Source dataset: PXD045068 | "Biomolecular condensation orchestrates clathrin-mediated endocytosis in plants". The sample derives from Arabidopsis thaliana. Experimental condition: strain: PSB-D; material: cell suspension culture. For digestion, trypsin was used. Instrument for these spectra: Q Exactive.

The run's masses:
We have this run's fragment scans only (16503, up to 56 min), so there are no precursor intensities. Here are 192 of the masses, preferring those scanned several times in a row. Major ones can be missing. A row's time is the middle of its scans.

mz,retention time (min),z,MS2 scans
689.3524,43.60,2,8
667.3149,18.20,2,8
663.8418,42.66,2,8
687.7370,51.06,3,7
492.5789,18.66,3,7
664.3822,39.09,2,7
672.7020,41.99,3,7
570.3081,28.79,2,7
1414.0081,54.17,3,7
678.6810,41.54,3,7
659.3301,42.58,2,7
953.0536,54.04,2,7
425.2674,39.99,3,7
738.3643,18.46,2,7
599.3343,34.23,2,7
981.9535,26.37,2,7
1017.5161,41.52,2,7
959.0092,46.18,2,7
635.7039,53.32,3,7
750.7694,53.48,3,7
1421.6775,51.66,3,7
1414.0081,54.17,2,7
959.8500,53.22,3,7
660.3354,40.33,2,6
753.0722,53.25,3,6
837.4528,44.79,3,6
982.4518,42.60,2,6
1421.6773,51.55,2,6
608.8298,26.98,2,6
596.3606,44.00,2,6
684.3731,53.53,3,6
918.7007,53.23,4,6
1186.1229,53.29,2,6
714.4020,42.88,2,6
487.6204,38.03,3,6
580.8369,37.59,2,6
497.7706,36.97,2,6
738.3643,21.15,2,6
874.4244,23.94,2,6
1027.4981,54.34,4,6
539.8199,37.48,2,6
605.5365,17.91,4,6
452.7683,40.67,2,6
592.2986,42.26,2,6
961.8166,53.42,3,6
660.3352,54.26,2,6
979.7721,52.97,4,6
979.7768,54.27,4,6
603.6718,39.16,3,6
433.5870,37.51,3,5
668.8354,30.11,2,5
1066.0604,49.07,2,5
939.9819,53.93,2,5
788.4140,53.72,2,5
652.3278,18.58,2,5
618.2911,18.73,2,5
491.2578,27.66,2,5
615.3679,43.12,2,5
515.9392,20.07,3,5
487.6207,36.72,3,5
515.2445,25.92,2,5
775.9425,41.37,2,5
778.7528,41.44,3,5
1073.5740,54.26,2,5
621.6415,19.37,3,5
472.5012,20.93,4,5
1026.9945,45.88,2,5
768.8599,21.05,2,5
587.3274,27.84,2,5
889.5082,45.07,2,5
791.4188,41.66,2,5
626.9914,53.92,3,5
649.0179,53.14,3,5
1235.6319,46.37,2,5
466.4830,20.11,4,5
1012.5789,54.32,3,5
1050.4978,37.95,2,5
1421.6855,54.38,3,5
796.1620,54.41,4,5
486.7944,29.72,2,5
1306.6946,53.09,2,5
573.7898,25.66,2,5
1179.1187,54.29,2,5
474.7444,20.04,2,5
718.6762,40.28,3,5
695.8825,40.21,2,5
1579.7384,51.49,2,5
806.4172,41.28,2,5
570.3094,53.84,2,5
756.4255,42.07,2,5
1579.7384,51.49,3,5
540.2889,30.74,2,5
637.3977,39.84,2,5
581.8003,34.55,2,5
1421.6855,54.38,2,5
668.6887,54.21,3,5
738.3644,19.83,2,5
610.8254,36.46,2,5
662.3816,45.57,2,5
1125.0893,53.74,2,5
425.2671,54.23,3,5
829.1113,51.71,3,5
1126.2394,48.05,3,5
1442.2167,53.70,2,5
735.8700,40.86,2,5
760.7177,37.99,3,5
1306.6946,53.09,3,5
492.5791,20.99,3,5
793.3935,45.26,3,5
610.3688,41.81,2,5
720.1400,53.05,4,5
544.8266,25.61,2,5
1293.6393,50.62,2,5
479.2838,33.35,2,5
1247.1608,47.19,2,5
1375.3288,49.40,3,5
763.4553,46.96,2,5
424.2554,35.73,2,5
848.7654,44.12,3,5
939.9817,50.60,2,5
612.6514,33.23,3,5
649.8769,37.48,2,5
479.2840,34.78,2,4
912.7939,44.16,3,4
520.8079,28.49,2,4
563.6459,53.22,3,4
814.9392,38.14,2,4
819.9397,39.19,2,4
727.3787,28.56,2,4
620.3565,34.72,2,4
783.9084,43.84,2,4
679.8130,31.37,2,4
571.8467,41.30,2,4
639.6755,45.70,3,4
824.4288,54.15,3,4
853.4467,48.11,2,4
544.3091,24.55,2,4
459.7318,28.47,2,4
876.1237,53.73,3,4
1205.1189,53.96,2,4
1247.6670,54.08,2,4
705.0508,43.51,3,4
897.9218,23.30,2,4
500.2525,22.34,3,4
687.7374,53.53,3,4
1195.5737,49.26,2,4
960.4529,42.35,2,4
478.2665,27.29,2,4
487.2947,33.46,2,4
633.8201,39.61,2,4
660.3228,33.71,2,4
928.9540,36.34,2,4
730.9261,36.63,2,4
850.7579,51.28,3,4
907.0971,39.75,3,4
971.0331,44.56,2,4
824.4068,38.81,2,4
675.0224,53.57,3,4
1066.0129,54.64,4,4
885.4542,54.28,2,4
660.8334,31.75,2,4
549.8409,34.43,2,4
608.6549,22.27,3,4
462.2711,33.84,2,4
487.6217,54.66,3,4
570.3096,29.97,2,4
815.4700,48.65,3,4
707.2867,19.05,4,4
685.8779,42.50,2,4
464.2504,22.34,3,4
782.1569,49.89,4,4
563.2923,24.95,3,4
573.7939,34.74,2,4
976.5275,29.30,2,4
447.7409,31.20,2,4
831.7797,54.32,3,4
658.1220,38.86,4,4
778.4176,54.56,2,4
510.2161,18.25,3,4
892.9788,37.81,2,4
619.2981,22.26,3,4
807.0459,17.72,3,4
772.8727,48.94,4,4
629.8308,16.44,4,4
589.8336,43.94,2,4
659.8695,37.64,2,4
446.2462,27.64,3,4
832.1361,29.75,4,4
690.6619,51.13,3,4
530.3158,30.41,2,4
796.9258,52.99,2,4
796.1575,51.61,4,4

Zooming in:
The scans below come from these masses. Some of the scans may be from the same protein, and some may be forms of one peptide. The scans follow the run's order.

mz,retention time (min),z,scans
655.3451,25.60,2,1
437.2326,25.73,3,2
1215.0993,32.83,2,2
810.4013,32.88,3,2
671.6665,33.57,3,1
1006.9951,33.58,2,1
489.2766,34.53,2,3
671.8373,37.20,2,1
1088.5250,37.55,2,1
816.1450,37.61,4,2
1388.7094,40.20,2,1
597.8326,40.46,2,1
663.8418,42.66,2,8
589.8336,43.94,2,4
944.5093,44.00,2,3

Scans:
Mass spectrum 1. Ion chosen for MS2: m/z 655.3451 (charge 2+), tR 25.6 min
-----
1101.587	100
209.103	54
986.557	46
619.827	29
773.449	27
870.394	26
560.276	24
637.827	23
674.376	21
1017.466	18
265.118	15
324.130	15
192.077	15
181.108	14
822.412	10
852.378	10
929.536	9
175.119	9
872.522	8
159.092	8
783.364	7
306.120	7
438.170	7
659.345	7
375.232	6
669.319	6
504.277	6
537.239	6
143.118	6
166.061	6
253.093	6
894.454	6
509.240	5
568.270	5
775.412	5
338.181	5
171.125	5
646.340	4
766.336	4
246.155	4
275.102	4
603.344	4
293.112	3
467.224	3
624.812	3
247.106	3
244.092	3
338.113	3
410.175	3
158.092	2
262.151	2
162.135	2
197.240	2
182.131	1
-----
Labelled peaks: 158.092 -> y1-NH3+, 175.119 -> y1+, 181.108 -> a2+, 209.103 -> b2+, 253.093 -> int HD, 262.151 -> y2+, 306.120 -> b3-H2O+, 324.130 -> b3+, 375.232 -> y3+, 438.170 -> b5+, 504.277 -> y4+, 537.239 -> b6+, 603.344 -> y5+, 619.827 -> y12++, 646.340 -> prec-H2O++, 674.376 -> y6+, 773.449 -> y7+, 872.522 -> y8+, 929.536 -> y9+, 986.557 -> y10+, 1101.587 -> y11+
Ranking:
  AHDGGVVAVELSR (prob. 99%)
From: Transducin/WD40 repeat-like superfamily protein (TWD40-2, F4KIH8)
Likely co-fragmented peptide: NAHSATTWSGQYVGGAEAR (3+, m/z 654.97): 246.155 -> y2+, 410.175 -> b4+, 560.276 -> y6+, 659.345 -> y7+, 822.412 -> y8+

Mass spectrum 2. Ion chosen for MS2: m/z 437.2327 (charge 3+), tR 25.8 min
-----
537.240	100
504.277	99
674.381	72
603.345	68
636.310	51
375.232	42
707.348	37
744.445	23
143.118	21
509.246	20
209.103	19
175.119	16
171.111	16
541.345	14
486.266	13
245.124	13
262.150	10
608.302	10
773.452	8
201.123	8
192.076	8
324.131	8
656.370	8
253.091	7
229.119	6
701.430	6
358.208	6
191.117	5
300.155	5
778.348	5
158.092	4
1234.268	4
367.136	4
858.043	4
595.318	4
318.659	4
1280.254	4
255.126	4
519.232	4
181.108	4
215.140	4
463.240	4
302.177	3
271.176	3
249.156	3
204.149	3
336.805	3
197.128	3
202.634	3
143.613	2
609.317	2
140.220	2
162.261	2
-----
Same neutral mass as scan 1, in a different charge state and at about the same time. Shared peaks include scan 1's b6+, y1+, y2+, y3+, y4+, y5+, y6+ and y7+.
Labelled peaks: 143.118 -> int VA-CO, 158.092 -> y1-NH3+, 171.111 -> int VA, 175.119 -> y1+, 181.108 -> a2+, 201.123 -> int LS, 209.103 -> b2+, 229.119 -> int VE, 245.124 -> y2-NH3+, 253.091 -> int HD, 262.150 -> y2+, 300.155 -> int AVE, 302.177 -> y5++, 318.659 -> b7++, 324.131 -> b3+, 358.208 -> y3-NH3+, 367.136 -> int HDGG, 375.232 -> y3+, 486.266 -> y4-H2O+, 504.277 -> y4+, 509.246 -> a6+, 519.232 -> b6-H2O+, 537.240 -> b6+, 603.345 -> y5+, 636.310 -> b7+, 656.370 -> y6-H2O+, 674.381 -> y6+, 707.348 -> b8+, 773.452 -> y7+
Ranking:
  AHDGGVVAVELSR (prob. 99%)
From: Transducin/WD40 repeat-like superfamily protein (TWD40-2, F4KIH8)

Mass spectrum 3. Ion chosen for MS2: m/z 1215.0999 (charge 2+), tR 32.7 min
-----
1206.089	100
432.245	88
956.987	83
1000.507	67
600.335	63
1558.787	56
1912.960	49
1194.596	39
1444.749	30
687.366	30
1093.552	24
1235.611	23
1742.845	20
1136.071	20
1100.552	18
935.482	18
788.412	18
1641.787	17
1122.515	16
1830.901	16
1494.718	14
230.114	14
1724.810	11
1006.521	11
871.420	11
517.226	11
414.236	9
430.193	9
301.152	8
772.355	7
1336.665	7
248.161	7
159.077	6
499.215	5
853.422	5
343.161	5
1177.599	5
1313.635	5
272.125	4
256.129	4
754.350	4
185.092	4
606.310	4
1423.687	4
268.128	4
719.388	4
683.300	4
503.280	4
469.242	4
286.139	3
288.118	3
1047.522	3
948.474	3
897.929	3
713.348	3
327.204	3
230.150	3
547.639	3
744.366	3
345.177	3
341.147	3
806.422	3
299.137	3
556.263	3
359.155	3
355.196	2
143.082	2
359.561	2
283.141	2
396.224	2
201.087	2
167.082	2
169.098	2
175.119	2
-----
Labelled peaks: 143.082 -> int AA, 159.077 -> b2+, 167.082 -> int SP-H2O, 169.098 -> int PA, 185.092 -> int SP, 201.087 -> int AE, 230.114 -> b3+, 230.150 -> y2-H2O+, 248.161 -> y2+, 256.129 -> int PSA, 268.128 -> int TSP-H2O, 272.125 -> int AAE, 283.141 -> b4-H2O+, 286.139 -> int TSP, 288.118 -> int AES, 301.152 -> b4+, 343.161 -> int AAAE, 355.196 -> int PSAV, 359.155 -> int AAES, 414.236 -> y4-H2O+, 430.193 -> b5+, 432.245 -> y4+, 469.242 -> int PSAVN, 499.215 -> b6-H2O+, 503.280 -> y5+, 517.226 -> b6+, 600.335 -> y6+, 683.300 -> b8-H2O+, 687.366 -> y7+, 772.355 -> b9+, 788.412 -> y8+, 871.420 -> b10+, 935.482 -> y9+, 948.474 -> y19-NH3++, 956.987 -> y19++, 1000.507 -> y20++, 1006.521 -> y10+, 1093.552 -> y11+, 1100.552 -> y22++, 1122.515 -> b12+, 1136.071 -> y23++, 1194.596 -> y12+, 1206.089 -> prec-H2O++, 1235.611 -> b13+, 1336.665 -> b14+, 1423.687 -> b15+, 1444.749 -> y14+, 1494.718 -> b16+, 1558.787 -> y15+, 1641.787 -> b17+, 1724.810 -> b18-H2O+, 1742.845 -> b18+, 1912.960 -> y19+
Ranking:
  SAAAESPSAVNHLTSAFTSPAPSTK (prob. 99%)
From: Transducin/WD40 repeat-like superfamily protein (TWD40-2, F4KIH8)

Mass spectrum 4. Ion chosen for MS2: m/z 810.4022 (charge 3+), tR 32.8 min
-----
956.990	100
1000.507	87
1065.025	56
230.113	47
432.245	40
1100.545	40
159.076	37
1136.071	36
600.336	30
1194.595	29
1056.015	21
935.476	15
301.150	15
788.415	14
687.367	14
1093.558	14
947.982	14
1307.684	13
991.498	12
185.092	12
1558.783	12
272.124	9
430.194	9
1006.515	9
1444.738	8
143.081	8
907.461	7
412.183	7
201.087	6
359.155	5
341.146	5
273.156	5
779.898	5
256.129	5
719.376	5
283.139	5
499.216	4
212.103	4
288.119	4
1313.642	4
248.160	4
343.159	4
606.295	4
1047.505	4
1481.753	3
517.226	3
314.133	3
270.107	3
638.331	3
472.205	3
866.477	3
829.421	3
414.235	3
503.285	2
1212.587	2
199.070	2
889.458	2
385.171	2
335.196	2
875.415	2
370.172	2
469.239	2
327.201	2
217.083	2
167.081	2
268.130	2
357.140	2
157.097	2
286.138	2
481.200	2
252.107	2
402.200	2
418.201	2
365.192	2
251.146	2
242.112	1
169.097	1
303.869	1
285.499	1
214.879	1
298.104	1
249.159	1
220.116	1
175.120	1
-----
Same neutral mass as scan 3, at another charge and at about the same time. Shared peaks include that scan's y11+, y12+, y14+, y15+, y19++, y20++, y22++ and y23++.
Labelled peaks: 143.081 -> int AA, 157.097 -> int SP-CO, 159.076 -> b2+, 167.081 -> int SP-H2O, 169.097 -> int PA, 185.092 -> int SP, 199.070 -> int ES-H2O, 201.087 -> int AE, 212.103 -> b3-H2O+, 217.083 -> int ES, 230.113 -> b3+, 248.160 -> y2+, 252.107 -> int NH, 256.129 -> int PSA, 268.130 -> int TSP-H2O, 270.107 -> int AES-H2O, 272.124 -> int AAE, 273.156 -> a4+, 283.139 -> b4-H2O+, 286.138 -> int TSP, 288.119 -> int AES, 301.150 -> b4+, 314.133 -> int ESP, 335.196 -> y3+, 343.159 -> int AAAE, 359.155 -> int AAES, 365.192 -> int NHL, 385.171 -> int AESP, 402.200 -> a5+, 412.183 -> b5-H2O+, 414.235 -> y4-H2O+, 430.194 -> b5+, 432.245 -> y4+, 469.239 -> int PSAVN, 499.216 -> b6-H2O+, 503.285 -> y5+, 517.226 -> b6+, 600.336 -> y6+, 606.295 -> int PSAVNH, 687.367 -> y7+, 779.898 -> y15++, 788.415 -> y8+, 829.421 -> y16++, 935.476 -> y9+, 947.982 -> y19-H2O++, 956.990 -> y19++, 991.498 -> y20-H2O++, 1000.507 -> y20++, 1006.515 -> y10+, 1056.015 -> y21-H2O++, 1065.025 -> y21++, 1093.558 -> y11+, 1100.545 -> y22++, 1136.071 -> y23++, 1194.595 -> y12+, 1307.684 -> y13+, 1444.738 -> y14+, 1558.783 -> y15+
Ranking:
  SAAAESPSAVNHLTSAFTSPAPSTK (prob. 99%)
From: Transducin/WD40 repeat-like superfamily protein (TWD40-2, F4KIH8)

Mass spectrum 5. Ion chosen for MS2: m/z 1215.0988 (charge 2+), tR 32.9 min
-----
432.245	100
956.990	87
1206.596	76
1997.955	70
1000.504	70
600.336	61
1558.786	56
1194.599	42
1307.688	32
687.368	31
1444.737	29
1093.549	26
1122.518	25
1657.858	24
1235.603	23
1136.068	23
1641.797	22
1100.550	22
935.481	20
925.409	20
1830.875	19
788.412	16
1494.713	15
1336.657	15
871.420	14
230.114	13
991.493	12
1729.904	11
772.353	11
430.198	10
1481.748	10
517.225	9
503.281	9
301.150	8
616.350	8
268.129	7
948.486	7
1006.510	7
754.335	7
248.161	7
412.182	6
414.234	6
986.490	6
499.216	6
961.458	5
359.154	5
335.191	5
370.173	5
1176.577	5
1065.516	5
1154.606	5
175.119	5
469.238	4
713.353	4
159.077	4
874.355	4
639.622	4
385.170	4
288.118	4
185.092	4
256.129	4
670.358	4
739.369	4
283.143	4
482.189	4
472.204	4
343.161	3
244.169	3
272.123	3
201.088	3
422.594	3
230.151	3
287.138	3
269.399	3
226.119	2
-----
Same neutral mass as scan 4, in a different charge state and at about the same time. The peaks in common include that scan's y12+, y13+, y14+, y15+, y19++, y20++, y22++ and y23++.
Labelled peaks: 159.077 -> b2+, 185.092 -> int SP, 201.088 -> int AE, 230.114 -> b3+, 230.151 -> y2-H2O+, 248.161 -> y2+, 256.129 -> int PSA, 272.123 -> int AAE, 283.143 -> b4-H2O+, 288.118 -> int AES, 301.150 -> b4+, 335.191 -> y3+, 343.161 -> int AAAE, 359.154 -> int AAES, 385.170 -> int AESP, 412.182 -> b5-H2O+, 414.234 -> y4-H2O+, 430.198 -> b5+, 432.245 -> y4+, 469.238 -> int PSAVN, 499.216 -> b6-H2O+, 503.281 -> y5+, 517.225 -> b6+, 600.336 -> y6+, 687.368 -> y7+, 754.335 -> b9-H2O+, 772.353 -> b9+, 788.412 -> y8+, 871.420 -> b10+, 935.481 -> y9+, 948.486 -> y19-NH3++, 956.990 -> y19++, 991.493 -> y20-H2O++, 1000.504 -> y20++, 1006.510 -> y10+, 1093.549 -> y11+, 1100.550 -> y22++, 1122.518 -> b12+, 1136.068 -> y23++, 1176.577 -> y12-H2O+, 1194.599 -> y12+, 1206.596 -> prec-NH3++, 1235.603 -> b13+, 1307.688 -> y13+, 1336.657 -> b14+, 1444.737 -> y14+, 1494.713 -> b16+, 1558.786 -> y15+, 1641.797 -> b17+, 1657.858 -> y16+, 1997.955 -> b21+
Ranking:
  SAAAESPSAVNHLTSAFTSPAPSTK (prob. 99%)
From: Transducin/WD40 repeat-like superfamily protein (TWD40-2, F4KIH8)

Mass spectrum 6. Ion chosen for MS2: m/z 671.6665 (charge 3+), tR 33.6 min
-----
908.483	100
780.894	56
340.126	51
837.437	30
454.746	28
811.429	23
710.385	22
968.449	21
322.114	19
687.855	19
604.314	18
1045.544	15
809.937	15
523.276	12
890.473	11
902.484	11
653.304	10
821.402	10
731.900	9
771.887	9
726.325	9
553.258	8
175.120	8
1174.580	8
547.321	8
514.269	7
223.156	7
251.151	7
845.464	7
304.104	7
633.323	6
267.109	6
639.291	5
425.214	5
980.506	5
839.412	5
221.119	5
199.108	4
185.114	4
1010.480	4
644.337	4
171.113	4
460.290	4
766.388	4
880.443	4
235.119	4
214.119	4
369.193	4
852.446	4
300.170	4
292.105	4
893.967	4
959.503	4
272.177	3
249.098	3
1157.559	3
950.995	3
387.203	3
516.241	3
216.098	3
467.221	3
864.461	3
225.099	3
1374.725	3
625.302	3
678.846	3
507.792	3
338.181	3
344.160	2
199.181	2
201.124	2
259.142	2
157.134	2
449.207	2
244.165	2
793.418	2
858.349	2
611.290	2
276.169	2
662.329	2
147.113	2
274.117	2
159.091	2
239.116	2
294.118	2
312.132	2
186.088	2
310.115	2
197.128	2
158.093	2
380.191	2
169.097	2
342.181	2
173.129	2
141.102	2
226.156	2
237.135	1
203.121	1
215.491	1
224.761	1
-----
Labelled peaks: 158.093 -> y1-NH3+, 159.091 -> imm. W, 171.113 -> int PT-CO, 173.129 -> int SI-CO, 175.120 -> y1+, 199.108 -> int PT, 201.124 -> int SI, 223.156 -> int HI-CO, 225.099 -> int SH, 235.119 -> int HP, 239.116 -> int EH-CO, 249.098 -> int EH-H2O, 251.151 -> int HI, 259.142 -> y2-NH3+, 267.109 -> int EH, 272.177 -> int IW-CO, 274.117 -> int WS, 276.169 -> y2+, 300.170 -> int IW, 312.132 -> a3+, 322.114 -> b3-H2O+, 338.181 -> int SHI, 340.126 -> b3+, 369.193 -> int IWS-H2O, 380.191 -> int IEH, 387.203 -> int IWS, 449.207 -> int PTYS, 454.746 -> y8++, 460.290 -> y4+, 514.269 -> y9-H2O++, 523.276 -> y9++, 547.321 -> y5+, 553.258 -> b9++, 604.314 -> y15+++, 611.290 -> a5+, 633.323 -> y16+++, 639.291 -> b5+, 644.337 -> y11++, 678.846 -> y12-H2O++, 687.855 -> y12++, 710.385 -> y6+, 726.325 -> b6+, 771.887 -> y13-H2O++, 780.894 -> y13++, 793.418 -> y7-H2O+, 811.429 -> y7+, 821.402 -> b7-H2O+, 837.437 -> y14++, 839.412 -> b7+, 890.473 -> y8-H2O+, 908.483 -> y8+, 968.449 -> b8+, 1045.544 -> y9+, 1157.559 -> y10-NH3+, 1174.580 -> y10+
Ranking:
  DSHIWSIEHPTYSALTR (prob. 99%)
From: Transducin/WD40 repeat-like superfamily protein (TWD40-2, F4KIH8)

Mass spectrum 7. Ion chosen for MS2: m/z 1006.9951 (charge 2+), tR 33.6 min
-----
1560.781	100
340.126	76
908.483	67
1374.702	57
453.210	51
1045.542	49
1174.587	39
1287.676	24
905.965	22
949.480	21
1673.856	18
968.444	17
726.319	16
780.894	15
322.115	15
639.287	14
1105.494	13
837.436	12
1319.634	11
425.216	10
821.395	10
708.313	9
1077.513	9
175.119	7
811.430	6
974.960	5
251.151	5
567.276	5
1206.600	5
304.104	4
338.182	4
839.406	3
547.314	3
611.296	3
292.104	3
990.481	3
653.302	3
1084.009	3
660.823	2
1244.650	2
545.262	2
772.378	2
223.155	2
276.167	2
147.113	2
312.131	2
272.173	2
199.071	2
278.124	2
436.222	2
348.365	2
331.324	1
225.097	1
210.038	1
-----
Same neutral mass as scan 6, at another charge and at about the same time. Recurring here: scan 6's y2+, y5+, y7+, y8+, y9+, y10+, y13++ and y14++.
Labelled peaks: 175.119 -> y1+, 223.155 -> int HI-CO, 225.097 -> int SH, 251.151 -> int HI, 276.167 -> y2+, 312.131 -> a3+, 322.115 -> b3-H2O+, 338.182 -> int SHI, 340.126 -> b3+, 425.216 -> a4+, 453.210 -> b4+, 547.314 -> y5+, 611.296 -> a5+, 639.287 -> b5+, 708.313 -> b6-H2O+, 726.319 -> b6+, 772.378 -> y13-NH3++, 780.894 -> y13++, 811.430 -> y7+, 821.395 -> b7-H2O+, 837.436 -> y14++, 839.406 -> b7+, 905.965 -> y15++, 908.483 -> y8+, 949.480 -> y16++, 968.444 -> b8+, 1045.542 -> y9+, 1174.587 -> y10+, 1287.676 -> y11+, 1374.702 -> y12+, 1560.781 -> y13+, 1673.856 -> y14+
Ranking:
  DSHIWSIEHPTYSALTR (prob. 99%)
From: Transducin/WD40 repeat-like superfamily protein (TWD40-2, F4KIH8)

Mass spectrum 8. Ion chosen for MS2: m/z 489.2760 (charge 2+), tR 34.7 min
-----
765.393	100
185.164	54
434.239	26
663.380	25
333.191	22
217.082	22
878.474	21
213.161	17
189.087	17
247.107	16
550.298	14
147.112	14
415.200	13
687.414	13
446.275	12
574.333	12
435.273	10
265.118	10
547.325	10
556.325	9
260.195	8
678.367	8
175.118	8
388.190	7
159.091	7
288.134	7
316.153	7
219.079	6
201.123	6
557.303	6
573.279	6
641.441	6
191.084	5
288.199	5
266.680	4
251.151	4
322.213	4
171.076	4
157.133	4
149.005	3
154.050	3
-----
Labelled peaks: 147.112 -> y1+, 159.091 -> imm. W, 185.164 -> a2+, 191.084 -> int SM-CO, 201.123 -> int LS, 213.161 -> b2+, 219.079 -> int SM, 288.134 -> int TW, 333.191 -> y2+, 434.239 -> y3+, 547.325 -> y4+, 678.367 -> y5+, 765.393 -> y6+, 878.474 -> y7+
Ranking:
  VLSMITWK (prob. 99%)
From: Transducin/WD40 repeat-like superfamily protein (TWD40-2, F4KIH8)

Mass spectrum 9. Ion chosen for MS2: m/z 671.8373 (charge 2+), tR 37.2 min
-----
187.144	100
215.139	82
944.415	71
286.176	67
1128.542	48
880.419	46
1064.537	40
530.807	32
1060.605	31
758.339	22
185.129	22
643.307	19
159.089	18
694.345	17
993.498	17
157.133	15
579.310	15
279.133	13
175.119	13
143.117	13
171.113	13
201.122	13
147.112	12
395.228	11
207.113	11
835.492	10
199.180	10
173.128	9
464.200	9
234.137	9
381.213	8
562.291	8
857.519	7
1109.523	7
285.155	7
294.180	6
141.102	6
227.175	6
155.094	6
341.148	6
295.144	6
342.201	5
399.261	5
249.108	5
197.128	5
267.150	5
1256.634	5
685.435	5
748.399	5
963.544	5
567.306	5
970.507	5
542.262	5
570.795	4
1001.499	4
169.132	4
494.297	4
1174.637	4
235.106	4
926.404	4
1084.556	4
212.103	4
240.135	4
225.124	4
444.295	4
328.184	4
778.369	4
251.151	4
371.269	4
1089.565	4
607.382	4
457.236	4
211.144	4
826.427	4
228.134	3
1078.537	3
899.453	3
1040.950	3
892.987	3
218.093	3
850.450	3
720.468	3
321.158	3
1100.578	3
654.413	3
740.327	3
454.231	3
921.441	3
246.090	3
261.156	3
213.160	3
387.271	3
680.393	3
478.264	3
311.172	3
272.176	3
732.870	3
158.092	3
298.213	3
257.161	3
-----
Labelled peaks: 147.112 -> y1+, 157.133 -> int LA-CO, 159.089 -> imm. W, 185.129 -> int LA, 187.144 -> a2+, 197.128 -> b2-H2O+, 215.139 -> b2+, 286.176 -> b3+, 294.180 -> y2+, 298.213 -> int LAI, 395.228 -> y3+, 399.261 -> b4+, 464.200 -> y7-NH3++, 478.264 -> y4-CH4SO+, 542.262 -> y4+, 579.310 -> y5-CH4SO+, 643.307 -> y5+, 740.327 -> y6-H2O+, 758.339 -> y6+, 880.419 -> y7-CH4SO+, 926.404 -> y7-H2O+, 944.415 -> y7+, 993.498 -> y8-CH4SO+, 1064.537 -> y9-CH4SO+, 1128.542 -> y9+
Ranking:
  TLAIWDTM(ox)TFK (prob. 99%)
From: Transducin/WD40 repeat-like superfamily protein (TWD40-2, F4KIH8)

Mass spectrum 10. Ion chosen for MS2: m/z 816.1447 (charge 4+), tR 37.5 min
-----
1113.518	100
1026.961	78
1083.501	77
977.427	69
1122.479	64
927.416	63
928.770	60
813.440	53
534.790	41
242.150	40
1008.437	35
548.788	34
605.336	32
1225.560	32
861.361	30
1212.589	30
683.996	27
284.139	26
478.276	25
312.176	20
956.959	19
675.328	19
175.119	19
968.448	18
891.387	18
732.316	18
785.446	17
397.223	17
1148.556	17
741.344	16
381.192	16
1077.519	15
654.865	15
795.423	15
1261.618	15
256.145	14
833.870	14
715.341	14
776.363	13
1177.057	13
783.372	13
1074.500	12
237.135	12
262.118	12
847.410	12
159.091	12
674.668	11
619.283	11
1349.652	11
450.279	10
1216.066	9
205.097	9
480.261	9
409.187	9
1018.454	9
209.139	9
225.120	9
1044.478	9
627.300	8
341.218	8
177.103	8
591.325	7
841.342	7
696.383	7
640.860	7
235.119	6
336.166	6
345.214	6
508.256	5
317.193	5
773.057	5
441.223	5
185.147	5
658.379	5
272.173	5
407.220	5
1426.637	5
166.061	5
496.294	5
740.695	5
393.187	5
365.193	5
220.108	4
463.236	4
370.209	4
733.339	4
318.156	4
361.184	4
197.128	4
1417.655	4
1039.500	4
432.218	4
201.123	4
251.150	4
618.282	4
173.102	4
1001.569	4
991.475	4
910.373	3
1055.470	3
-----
Labelled peaks: 159.091 -> imm. W, 175.119 -> y1+, 201.123 -> int VT, 209.139 -> int VH-CO, 225.120 -> b2-NH3+, 235.119 -> int HP, 237.135 -> int VH, 242.150 -> b2+, 256.145 -> int PW-CO, 284.139 -> int PW, 312.176 -> y2+, 318.156 -> int HPT-H2O, 336.166 -> int HPT, 341.218 -> b3+, 365.193 -> int QVH, 397.223 -> int PWL, 407.220 -> b7++, 441.223 -> y3+, 450.279 -> a4+, 478.276 -> b4+, 496.294 -> int PWLV, 548.788 -> b9++, 605.336 -> b10++, 627.300 -> y4+, 654.865 -> b11++, 675.328 -> y10++, 683.996 -> b18+++, 696.383 -> b12-H2O++, 741.344 -> y5+, 776.363 -> y12++, 785.446 -> a7+, 795.423 -> b7-H2O+, 813.440 -> b7+, 833.870 -> y13++, 847.410 -> b15-NH3++, 891.387 -> y14++, 927.416 -> y6+, 928.770 -> y23+++, 956.959 -> b17++, 977.427 -> y16++, 1018.454 -> y17-NH3++, 1026.961 -> y17++, 1074.500 -> y18-H2O++, 1083.501 -> y18++, 1113.518 -> y8+, 1212.589 -> y9+, 1216.066 -> y20-H2O++, 1349.652 -> y10+
Ranking:
  IQVHPTHPWLVTADDSDHVSVWNWEHR (prob. 99%)
From: Transducin/WD40 repeat-like superfamily protein (TWD40-2, F4KIH8)

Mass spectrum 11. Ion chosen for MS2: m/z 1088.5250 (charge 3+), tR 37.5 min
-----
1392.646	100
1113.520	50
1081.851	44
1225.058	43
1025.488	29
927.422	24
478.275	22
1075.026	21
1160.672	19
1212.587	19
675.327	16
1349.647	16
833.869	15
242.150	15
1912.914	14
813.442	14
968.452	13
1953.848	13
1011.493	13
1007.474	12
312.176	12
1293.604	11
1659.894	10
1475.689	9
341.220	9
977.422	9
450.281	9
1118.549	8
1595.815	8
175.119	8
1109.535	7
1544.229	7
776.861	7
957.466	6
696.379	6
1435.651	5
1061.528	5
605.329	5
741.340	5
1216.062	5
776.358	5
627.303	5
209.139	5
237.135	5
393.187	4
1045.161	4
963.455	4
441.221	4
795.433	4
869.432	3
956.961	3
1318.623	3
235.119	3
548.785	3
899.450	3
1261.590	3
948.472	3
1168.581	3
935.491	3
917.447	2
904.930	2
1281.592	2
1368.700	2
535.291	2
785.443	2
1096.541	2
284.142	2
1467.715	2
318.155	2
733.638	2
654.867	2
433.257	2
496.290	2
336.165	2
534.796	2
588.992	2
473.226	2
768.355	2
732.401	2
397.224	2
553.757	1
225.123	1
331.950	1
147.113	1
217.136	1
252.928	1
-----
Labelled peaks: 175.119 -> y1+, 209.139 -> int VH-CO, 225.123 -> b2-NH3+, 235.119 -> int HP, 237.135 -> int VH, 242.150 -> b2+, 312.176 -> y2+, 318.155 -> int HPT-H2O, 336.165 -> int HPT, 341.220 -> b3+, 397.224 -> int PWL, 441.221 -> y3+, 450.281 -> a4+, 473.226 -> int HPTH, 478.275 -> b4+, 496.290 -> int PWLV, 548.785 -> b9++, 605.329 -> b10++, 627.303 -> y4+, 654.867 -> b11++, 675.327 -> y10++, 696.379 -> b12-H2O++, 732.401 -> b13-NH3++, 741.340 -> y5+, 776.358 -> y12++, 776.861 -> y12++ M+1, 785.443 -> a7+, 795.433 -> b7-H2O+, 813.442 -> b7+, 833.869 -> y13++, 899.450 -> b16++, 927.422 -> y6+, 956.961 -> b17++, 957.466 -> b17++ M+1, 977.422 -> y16++, 1007.474 -> y25+++, 1025.488 -> b18++, 1075.026 -> b19++, 1081.851 -> prec-H2O+++, 1109.535 -> b20-H2O++, 1113.520 -> y8+, 1118.549 -> b20++, 1212.587 -> y9+, 1216.062 -> y20-H2O++, 1225.058 -> y20++, 1293.604 -> y21++, 1349.647 -> y10+, 1392.646 -> y23++, 1475.689 -> b25++, 1544.229 -> b26++, 1595.815 -> b14+, 1912.914 -> b17+, 1953.848 -> y16+
Ranking:
  IQVHPTHPWLVTADDSDHVSVWNWEHR selected as M+2 (prob. 99%)
From: Transducin/WD40 repeat-like superfamily protein (TWD40-2, F4KIH8)

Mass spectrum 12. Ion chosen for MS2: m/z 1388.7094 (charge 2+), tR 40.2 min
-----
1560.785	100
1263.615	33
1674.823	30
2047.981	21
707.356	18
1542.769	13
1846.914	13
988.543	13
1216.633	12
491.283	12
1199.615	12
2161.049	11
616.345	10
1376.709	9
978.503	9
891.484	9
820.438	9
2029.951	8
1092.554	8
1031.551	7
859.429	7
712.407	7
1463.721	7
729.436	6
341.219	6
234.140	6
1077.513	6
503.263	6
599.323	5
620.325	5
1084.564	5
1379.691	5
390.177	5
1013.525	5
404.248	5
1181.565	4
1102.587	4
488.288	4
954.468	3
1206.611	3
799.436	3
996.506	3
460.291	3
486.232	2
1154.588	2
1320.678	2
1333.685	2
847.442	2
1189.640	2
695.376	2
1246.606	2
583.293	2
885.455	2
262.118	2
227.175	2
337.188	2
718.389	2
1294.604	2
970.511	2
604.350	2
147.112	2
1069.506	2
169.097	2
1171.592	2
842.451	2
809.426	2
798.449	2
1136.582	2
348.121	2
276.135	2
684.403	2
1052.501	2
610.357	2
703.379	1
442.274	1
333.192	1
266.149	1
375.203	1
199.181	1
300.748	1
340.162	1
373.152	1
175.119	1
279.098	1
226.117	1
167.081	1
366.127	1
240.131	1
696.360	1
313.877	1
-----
Labelled peaks: 147.112 -> y1+, 199.181 -> a2+, 227.175 -> b2+, 262.118 -> int NF, 276.135 -> int FQ, 341.219 -> b3+, 375.203 -> int LNF, 390.177 -> int NFQ, 404.248 -> y4+, 460.291 -> a4+, 488.288 -> b4+, 491.283 -> y5+, 503.263 -> int LNFQ, 599.323 -> b5-NH3+, 616.345 -> b5+, 620.325 -> y6+, 707.356 -> y7+, 712.407 -> b6-NH3+, 729.436 -> b6+, 798.449 -> b7-H2O+, 799.436 -> b7-NH3+, 820.438 -> y8+, 891.484 -> y9+, 978.503 -> y10+, 1031.551 -> b9+, 1084.564 -> b10-H2O+, 1092.554 -> y11+, 1102.587 -> b10+, 1199.615 -> b11-NH3+, 1216.633 -> b11+, 1263.615 -> y13+, 1376.709 -> y14+, 1379.691 -> prec-H2O++, 1463.721 -> y15+, 1542.769 -> y16-H2O+, 1560.785 -> y16+, 1674.823 -> y17+, 1846.914 -> y19+, 2047.981 -> y21+, 2161.049 -> y22+
Ranking:
  LLNFQLSNTANPSLGNNSALSESGLSK (prob. 99%)
From: Transducin/WD40 repeat-like superfamily protein (TWD40-2, F4KIH8)

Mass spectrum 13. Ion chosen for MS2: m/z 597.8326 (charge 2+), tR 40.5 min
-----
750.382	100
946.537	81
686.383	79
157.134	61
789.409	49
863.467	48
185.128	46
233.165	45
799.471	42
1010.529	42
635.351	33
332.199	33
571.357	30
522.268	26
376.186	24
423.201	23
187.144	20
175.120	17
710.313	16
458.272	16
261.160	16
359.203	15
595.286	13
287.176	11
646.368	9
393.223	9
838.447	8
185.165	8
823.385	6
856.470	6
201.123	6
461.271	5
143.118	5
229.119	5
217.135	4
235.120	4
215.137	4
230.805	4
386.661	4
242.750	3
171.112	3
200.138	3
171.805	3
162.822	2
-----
Labelled peaks: 157.134 -> a2+, 175.120 -> y1+, 185.128 -> b2+, 201.123 -> int VT, 229.119 -> int LD, 233.165 -> int IF-CO, 261.160 -> int IF, 332.199 -> b3+, 359.203 -> y3-CH4SO+, 376.186 -> int FLD, 423.201 -> y3+, 458.272 -> y4-CH4SO+, 522.268 -> y4+, 571.357 -> y5-CH4SO+, 635.351 -> y5+, 686.383 -> y6-CH4SO+, 750.382 -> y6+, 799.471 -> y7-CH4SO+, 863.467 -> y7+, 946.537 -> y8-CH4SO+, 1010.529 -> y8+
Ranking:
  AIFLDLVTM(ox)R (prob. 99%)
From: Transducin/WD40 repeat-like superfamily protein (TWD40-2, F4KIH8)

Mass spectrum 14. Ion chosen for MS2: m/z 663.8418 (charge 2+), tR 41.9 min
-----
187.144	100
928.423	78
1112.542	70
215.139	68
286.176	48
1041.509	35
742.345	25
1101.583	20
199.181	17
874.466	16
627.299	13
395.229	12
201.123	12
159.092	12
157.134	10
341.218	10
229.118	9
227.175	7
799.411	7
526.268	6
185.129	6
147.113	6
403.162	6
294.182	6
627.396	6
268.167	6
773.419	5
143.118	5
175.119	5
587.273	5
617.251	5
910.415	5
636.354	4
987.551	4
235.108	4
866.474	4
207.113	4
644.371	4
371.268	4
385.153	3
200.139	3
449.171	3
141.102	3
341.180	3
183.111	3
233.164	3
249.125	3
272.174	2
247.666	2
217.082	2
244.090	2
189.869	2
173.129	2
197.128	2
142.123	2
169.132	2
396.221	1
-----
Relative to scan 9, this peptide measures about 15.99 Da lighter. The peaks in common include that scan's b2+, b3+, y1+, y2+ and y3+. Moved by the same mass: scan 9's y4+ to 526.268, y6+ to 742.345, y7+ to 928.423, y9+ to 1112.542.
Labelled peaks: 147.113 -> y1+, 157.134 -> int LA-CO, 159.092 -> imm. W, 185.129 -> int LA, 187.144 -> a2+, 197.128 -> b2-H2O+, 215.139 -> b2+, 217.082 -> int DT, 249.125 -> int TF, 268.167 -> b3-H2O+, 286.176 -> b3+, 294.182 -> y2+, 385.153 -> int WDT-H2O, 395.229 -> y3+, 403.162 -> int WDT, 449.171 -> int DTMT, 526.268 -> y4+, 742.345 -> y6+, 910.415 -> y7-H2O+, 928.423 -> y7+, 1041.509 -> y8+, 1112.542 -> y9+
Ranking:
  TLAIWDTMTFK (prob. 99%)
From: Transducin/WD40 repeat-like superfamily protein (TWD40-2, F4KIH8)

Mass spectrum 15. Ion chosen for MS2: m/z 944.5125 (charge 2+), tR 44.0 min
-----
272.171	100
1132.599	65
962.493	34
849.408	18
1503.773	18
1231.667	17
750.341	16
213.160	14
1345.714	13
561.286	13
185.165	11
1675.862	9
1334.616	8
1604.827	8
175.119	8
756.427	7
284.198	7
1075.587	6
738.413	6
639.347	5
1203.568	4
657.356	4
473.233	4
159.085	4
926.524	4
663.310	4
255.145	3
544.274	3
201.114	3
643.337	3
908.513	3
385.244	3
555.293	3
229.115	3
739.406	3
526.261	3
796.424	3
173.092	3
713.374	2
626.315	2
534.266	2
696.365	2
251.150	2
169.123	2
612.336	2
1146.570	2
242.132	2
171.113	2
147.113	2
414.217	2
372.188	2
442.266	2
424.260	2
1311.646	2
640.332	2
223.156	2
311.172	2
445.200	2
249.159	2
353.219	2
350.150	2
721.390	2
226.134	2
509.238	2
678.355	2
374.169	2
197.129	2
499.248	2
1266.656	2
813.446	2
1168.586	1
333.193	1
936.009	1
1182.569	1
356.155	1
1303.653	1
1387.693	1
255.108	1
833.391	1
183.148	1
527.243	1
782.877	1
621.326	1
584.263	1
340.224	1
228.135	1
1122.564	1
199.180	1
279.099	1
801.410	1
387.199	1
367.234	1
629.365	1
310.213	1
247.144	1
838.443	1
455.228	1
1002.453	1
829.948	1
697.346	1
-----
Labelled peaks: 171.113 -> int VA, 173.092 -> int AT, 175.119 -> y1+, 185.165 -> a2+, 213.160 -> b2+, 255.145 -> y2-NH3+, 272.171 -> y2+, 284.198 -> b3+, 367.234 -> b4-H2O+, 372.188 -> int GTNV, 374.169 -> int TGTN, 385.244 -> b4+, 387.199 -> y3+, 442.266 -> b5+, 534.266 -> y4+, 629.365 -> a7+, 639.347 -> b7-H2O+, 640.332 -> b7-NH3+, 657.356 -> b7+, 663.310 -> y5+, 738.413 -> b8-H2O+, 750.341 -> y6+, 756.427 -> b8+, 796.424 -> b9-NH3+, 813.446 -> b9+, 838.443 -> y16++, 849.408 -> y7+, 908.513 -> b10-H2O+, 926.524 -> b10+, 962.493 -> y8+, 1075.587 -> y9+, 1132.599 -> y10+, 1231.667 -> y11+, 1345.714 -> y12+, 1503.773 -> y14+, 1604.827 -> y15+, 1675.862 -> y16+
Ranking:
  LVATGTNVGIIVSEFDPR (prob. 99%)
From: Transducin/WD40 repeat-like superfamily protein (TWD40-2, F4KIH8)

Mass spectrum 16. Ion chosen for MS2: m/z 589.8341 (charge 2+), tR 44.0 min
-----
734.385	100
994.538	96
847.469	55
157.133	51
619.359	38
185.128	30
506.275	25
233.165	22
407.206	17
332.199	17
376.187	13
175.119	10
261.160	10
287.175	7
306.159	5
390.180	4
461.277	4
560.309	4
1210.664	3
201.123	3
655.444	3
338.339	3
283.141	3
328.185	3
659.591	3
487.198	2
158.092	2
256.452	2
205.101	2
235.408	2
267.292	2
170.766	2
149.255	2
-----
Against scan 13, the neutral mass is about 16.00 Da lighter. The peaks in common include scan 13's b2+, b3+ and y1+. Moved by the same mass: that scan's y3+ to 407.206, y4+ to 506.275, y5+ to 619.359, y6+ to 734.385, y7+ to 847.469.
Labelled peaks: 157.133 -> a2+, 158.092 -> y1-NH3+, 175.119 -> y1+, 185.128 -> b2+, 201.123 -> int VT, 233.165 -> int IF-CO, 261.160 -> int IF, 306.159 -> y2+, 328.185 -> int DLV, 332.199 -> b3+, 376.187 -> int FLD, 390.180 -> y3-NH3+, 407.206 -> y3+, 506.275 -> y4+, 560.309 -> b5+, 619.359 -> y5+, 734.385 -> y6+, 847.469 -> y7+, 994.538 -> y8+
Ranking:
  AIFLDLVTMR (prob. 99%)
From: Transducin/WD40 repeat-like superfamily protein (TWD40-2, F4KIH8)

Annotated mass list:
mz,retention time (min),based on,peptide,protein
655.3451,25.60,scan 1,AHDGGVVAVELSR,TWD40-2
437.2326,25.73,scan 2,AHDGGVVAVELSR,TWD40-2
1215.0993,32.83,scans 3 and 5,SAAAESPSAVNHLTSAFTSPAPSTK,TWD40-2
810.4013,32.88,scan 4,SAAAESPSAVNHLTSAFTSPAPSTK,TWD40-2
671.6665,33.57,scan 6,DSHIWSIEHPTYSALTR,TWD40-2
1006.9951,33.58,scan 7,DSHIWSIEHPTYSALTR,TWD40-2
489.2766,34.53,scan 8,VLSMITWK,TWD40-2
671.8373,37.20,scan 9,TLAIWDTM(ox)TFK,TWD40-2
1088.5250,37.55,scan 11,IQVHPTHPWLVTADDSDHVSVWNWEHR selected as M+2,TWD40-2
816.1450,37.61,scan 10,IQVHPTHPWLVTADDSDHVSVWNWEHR,TWD40-2
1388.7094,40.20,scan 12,LLNFQLSNTANPSLGNNSALSESGLSK,TWD40-2
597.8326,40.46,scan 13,AIFLDLVTM(ox)R,TWD40-2
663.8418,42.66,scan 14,TLAIWDTMTFK,TWD40-2
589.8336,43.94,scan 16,AIFLDLVTMR,TWD40-2
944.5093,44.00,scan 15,LVATGTNVGIIVSEFDPR,TWD40-2

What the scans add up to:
- Scans 1, 2, 3, 4, 5, 6, 7, 8, 9, 10, 11, 12, 13, 14, 15 and 16: 9 peptides of Transducin/WD40 repeat-like superfamily protein (TWD40-2, F4KIH8). These scans cover residues 17-43, 107-131, 144-153, 195-202, 261-273, 289-299, 334-350, 384-401 and 430-456 of its 1377 residues.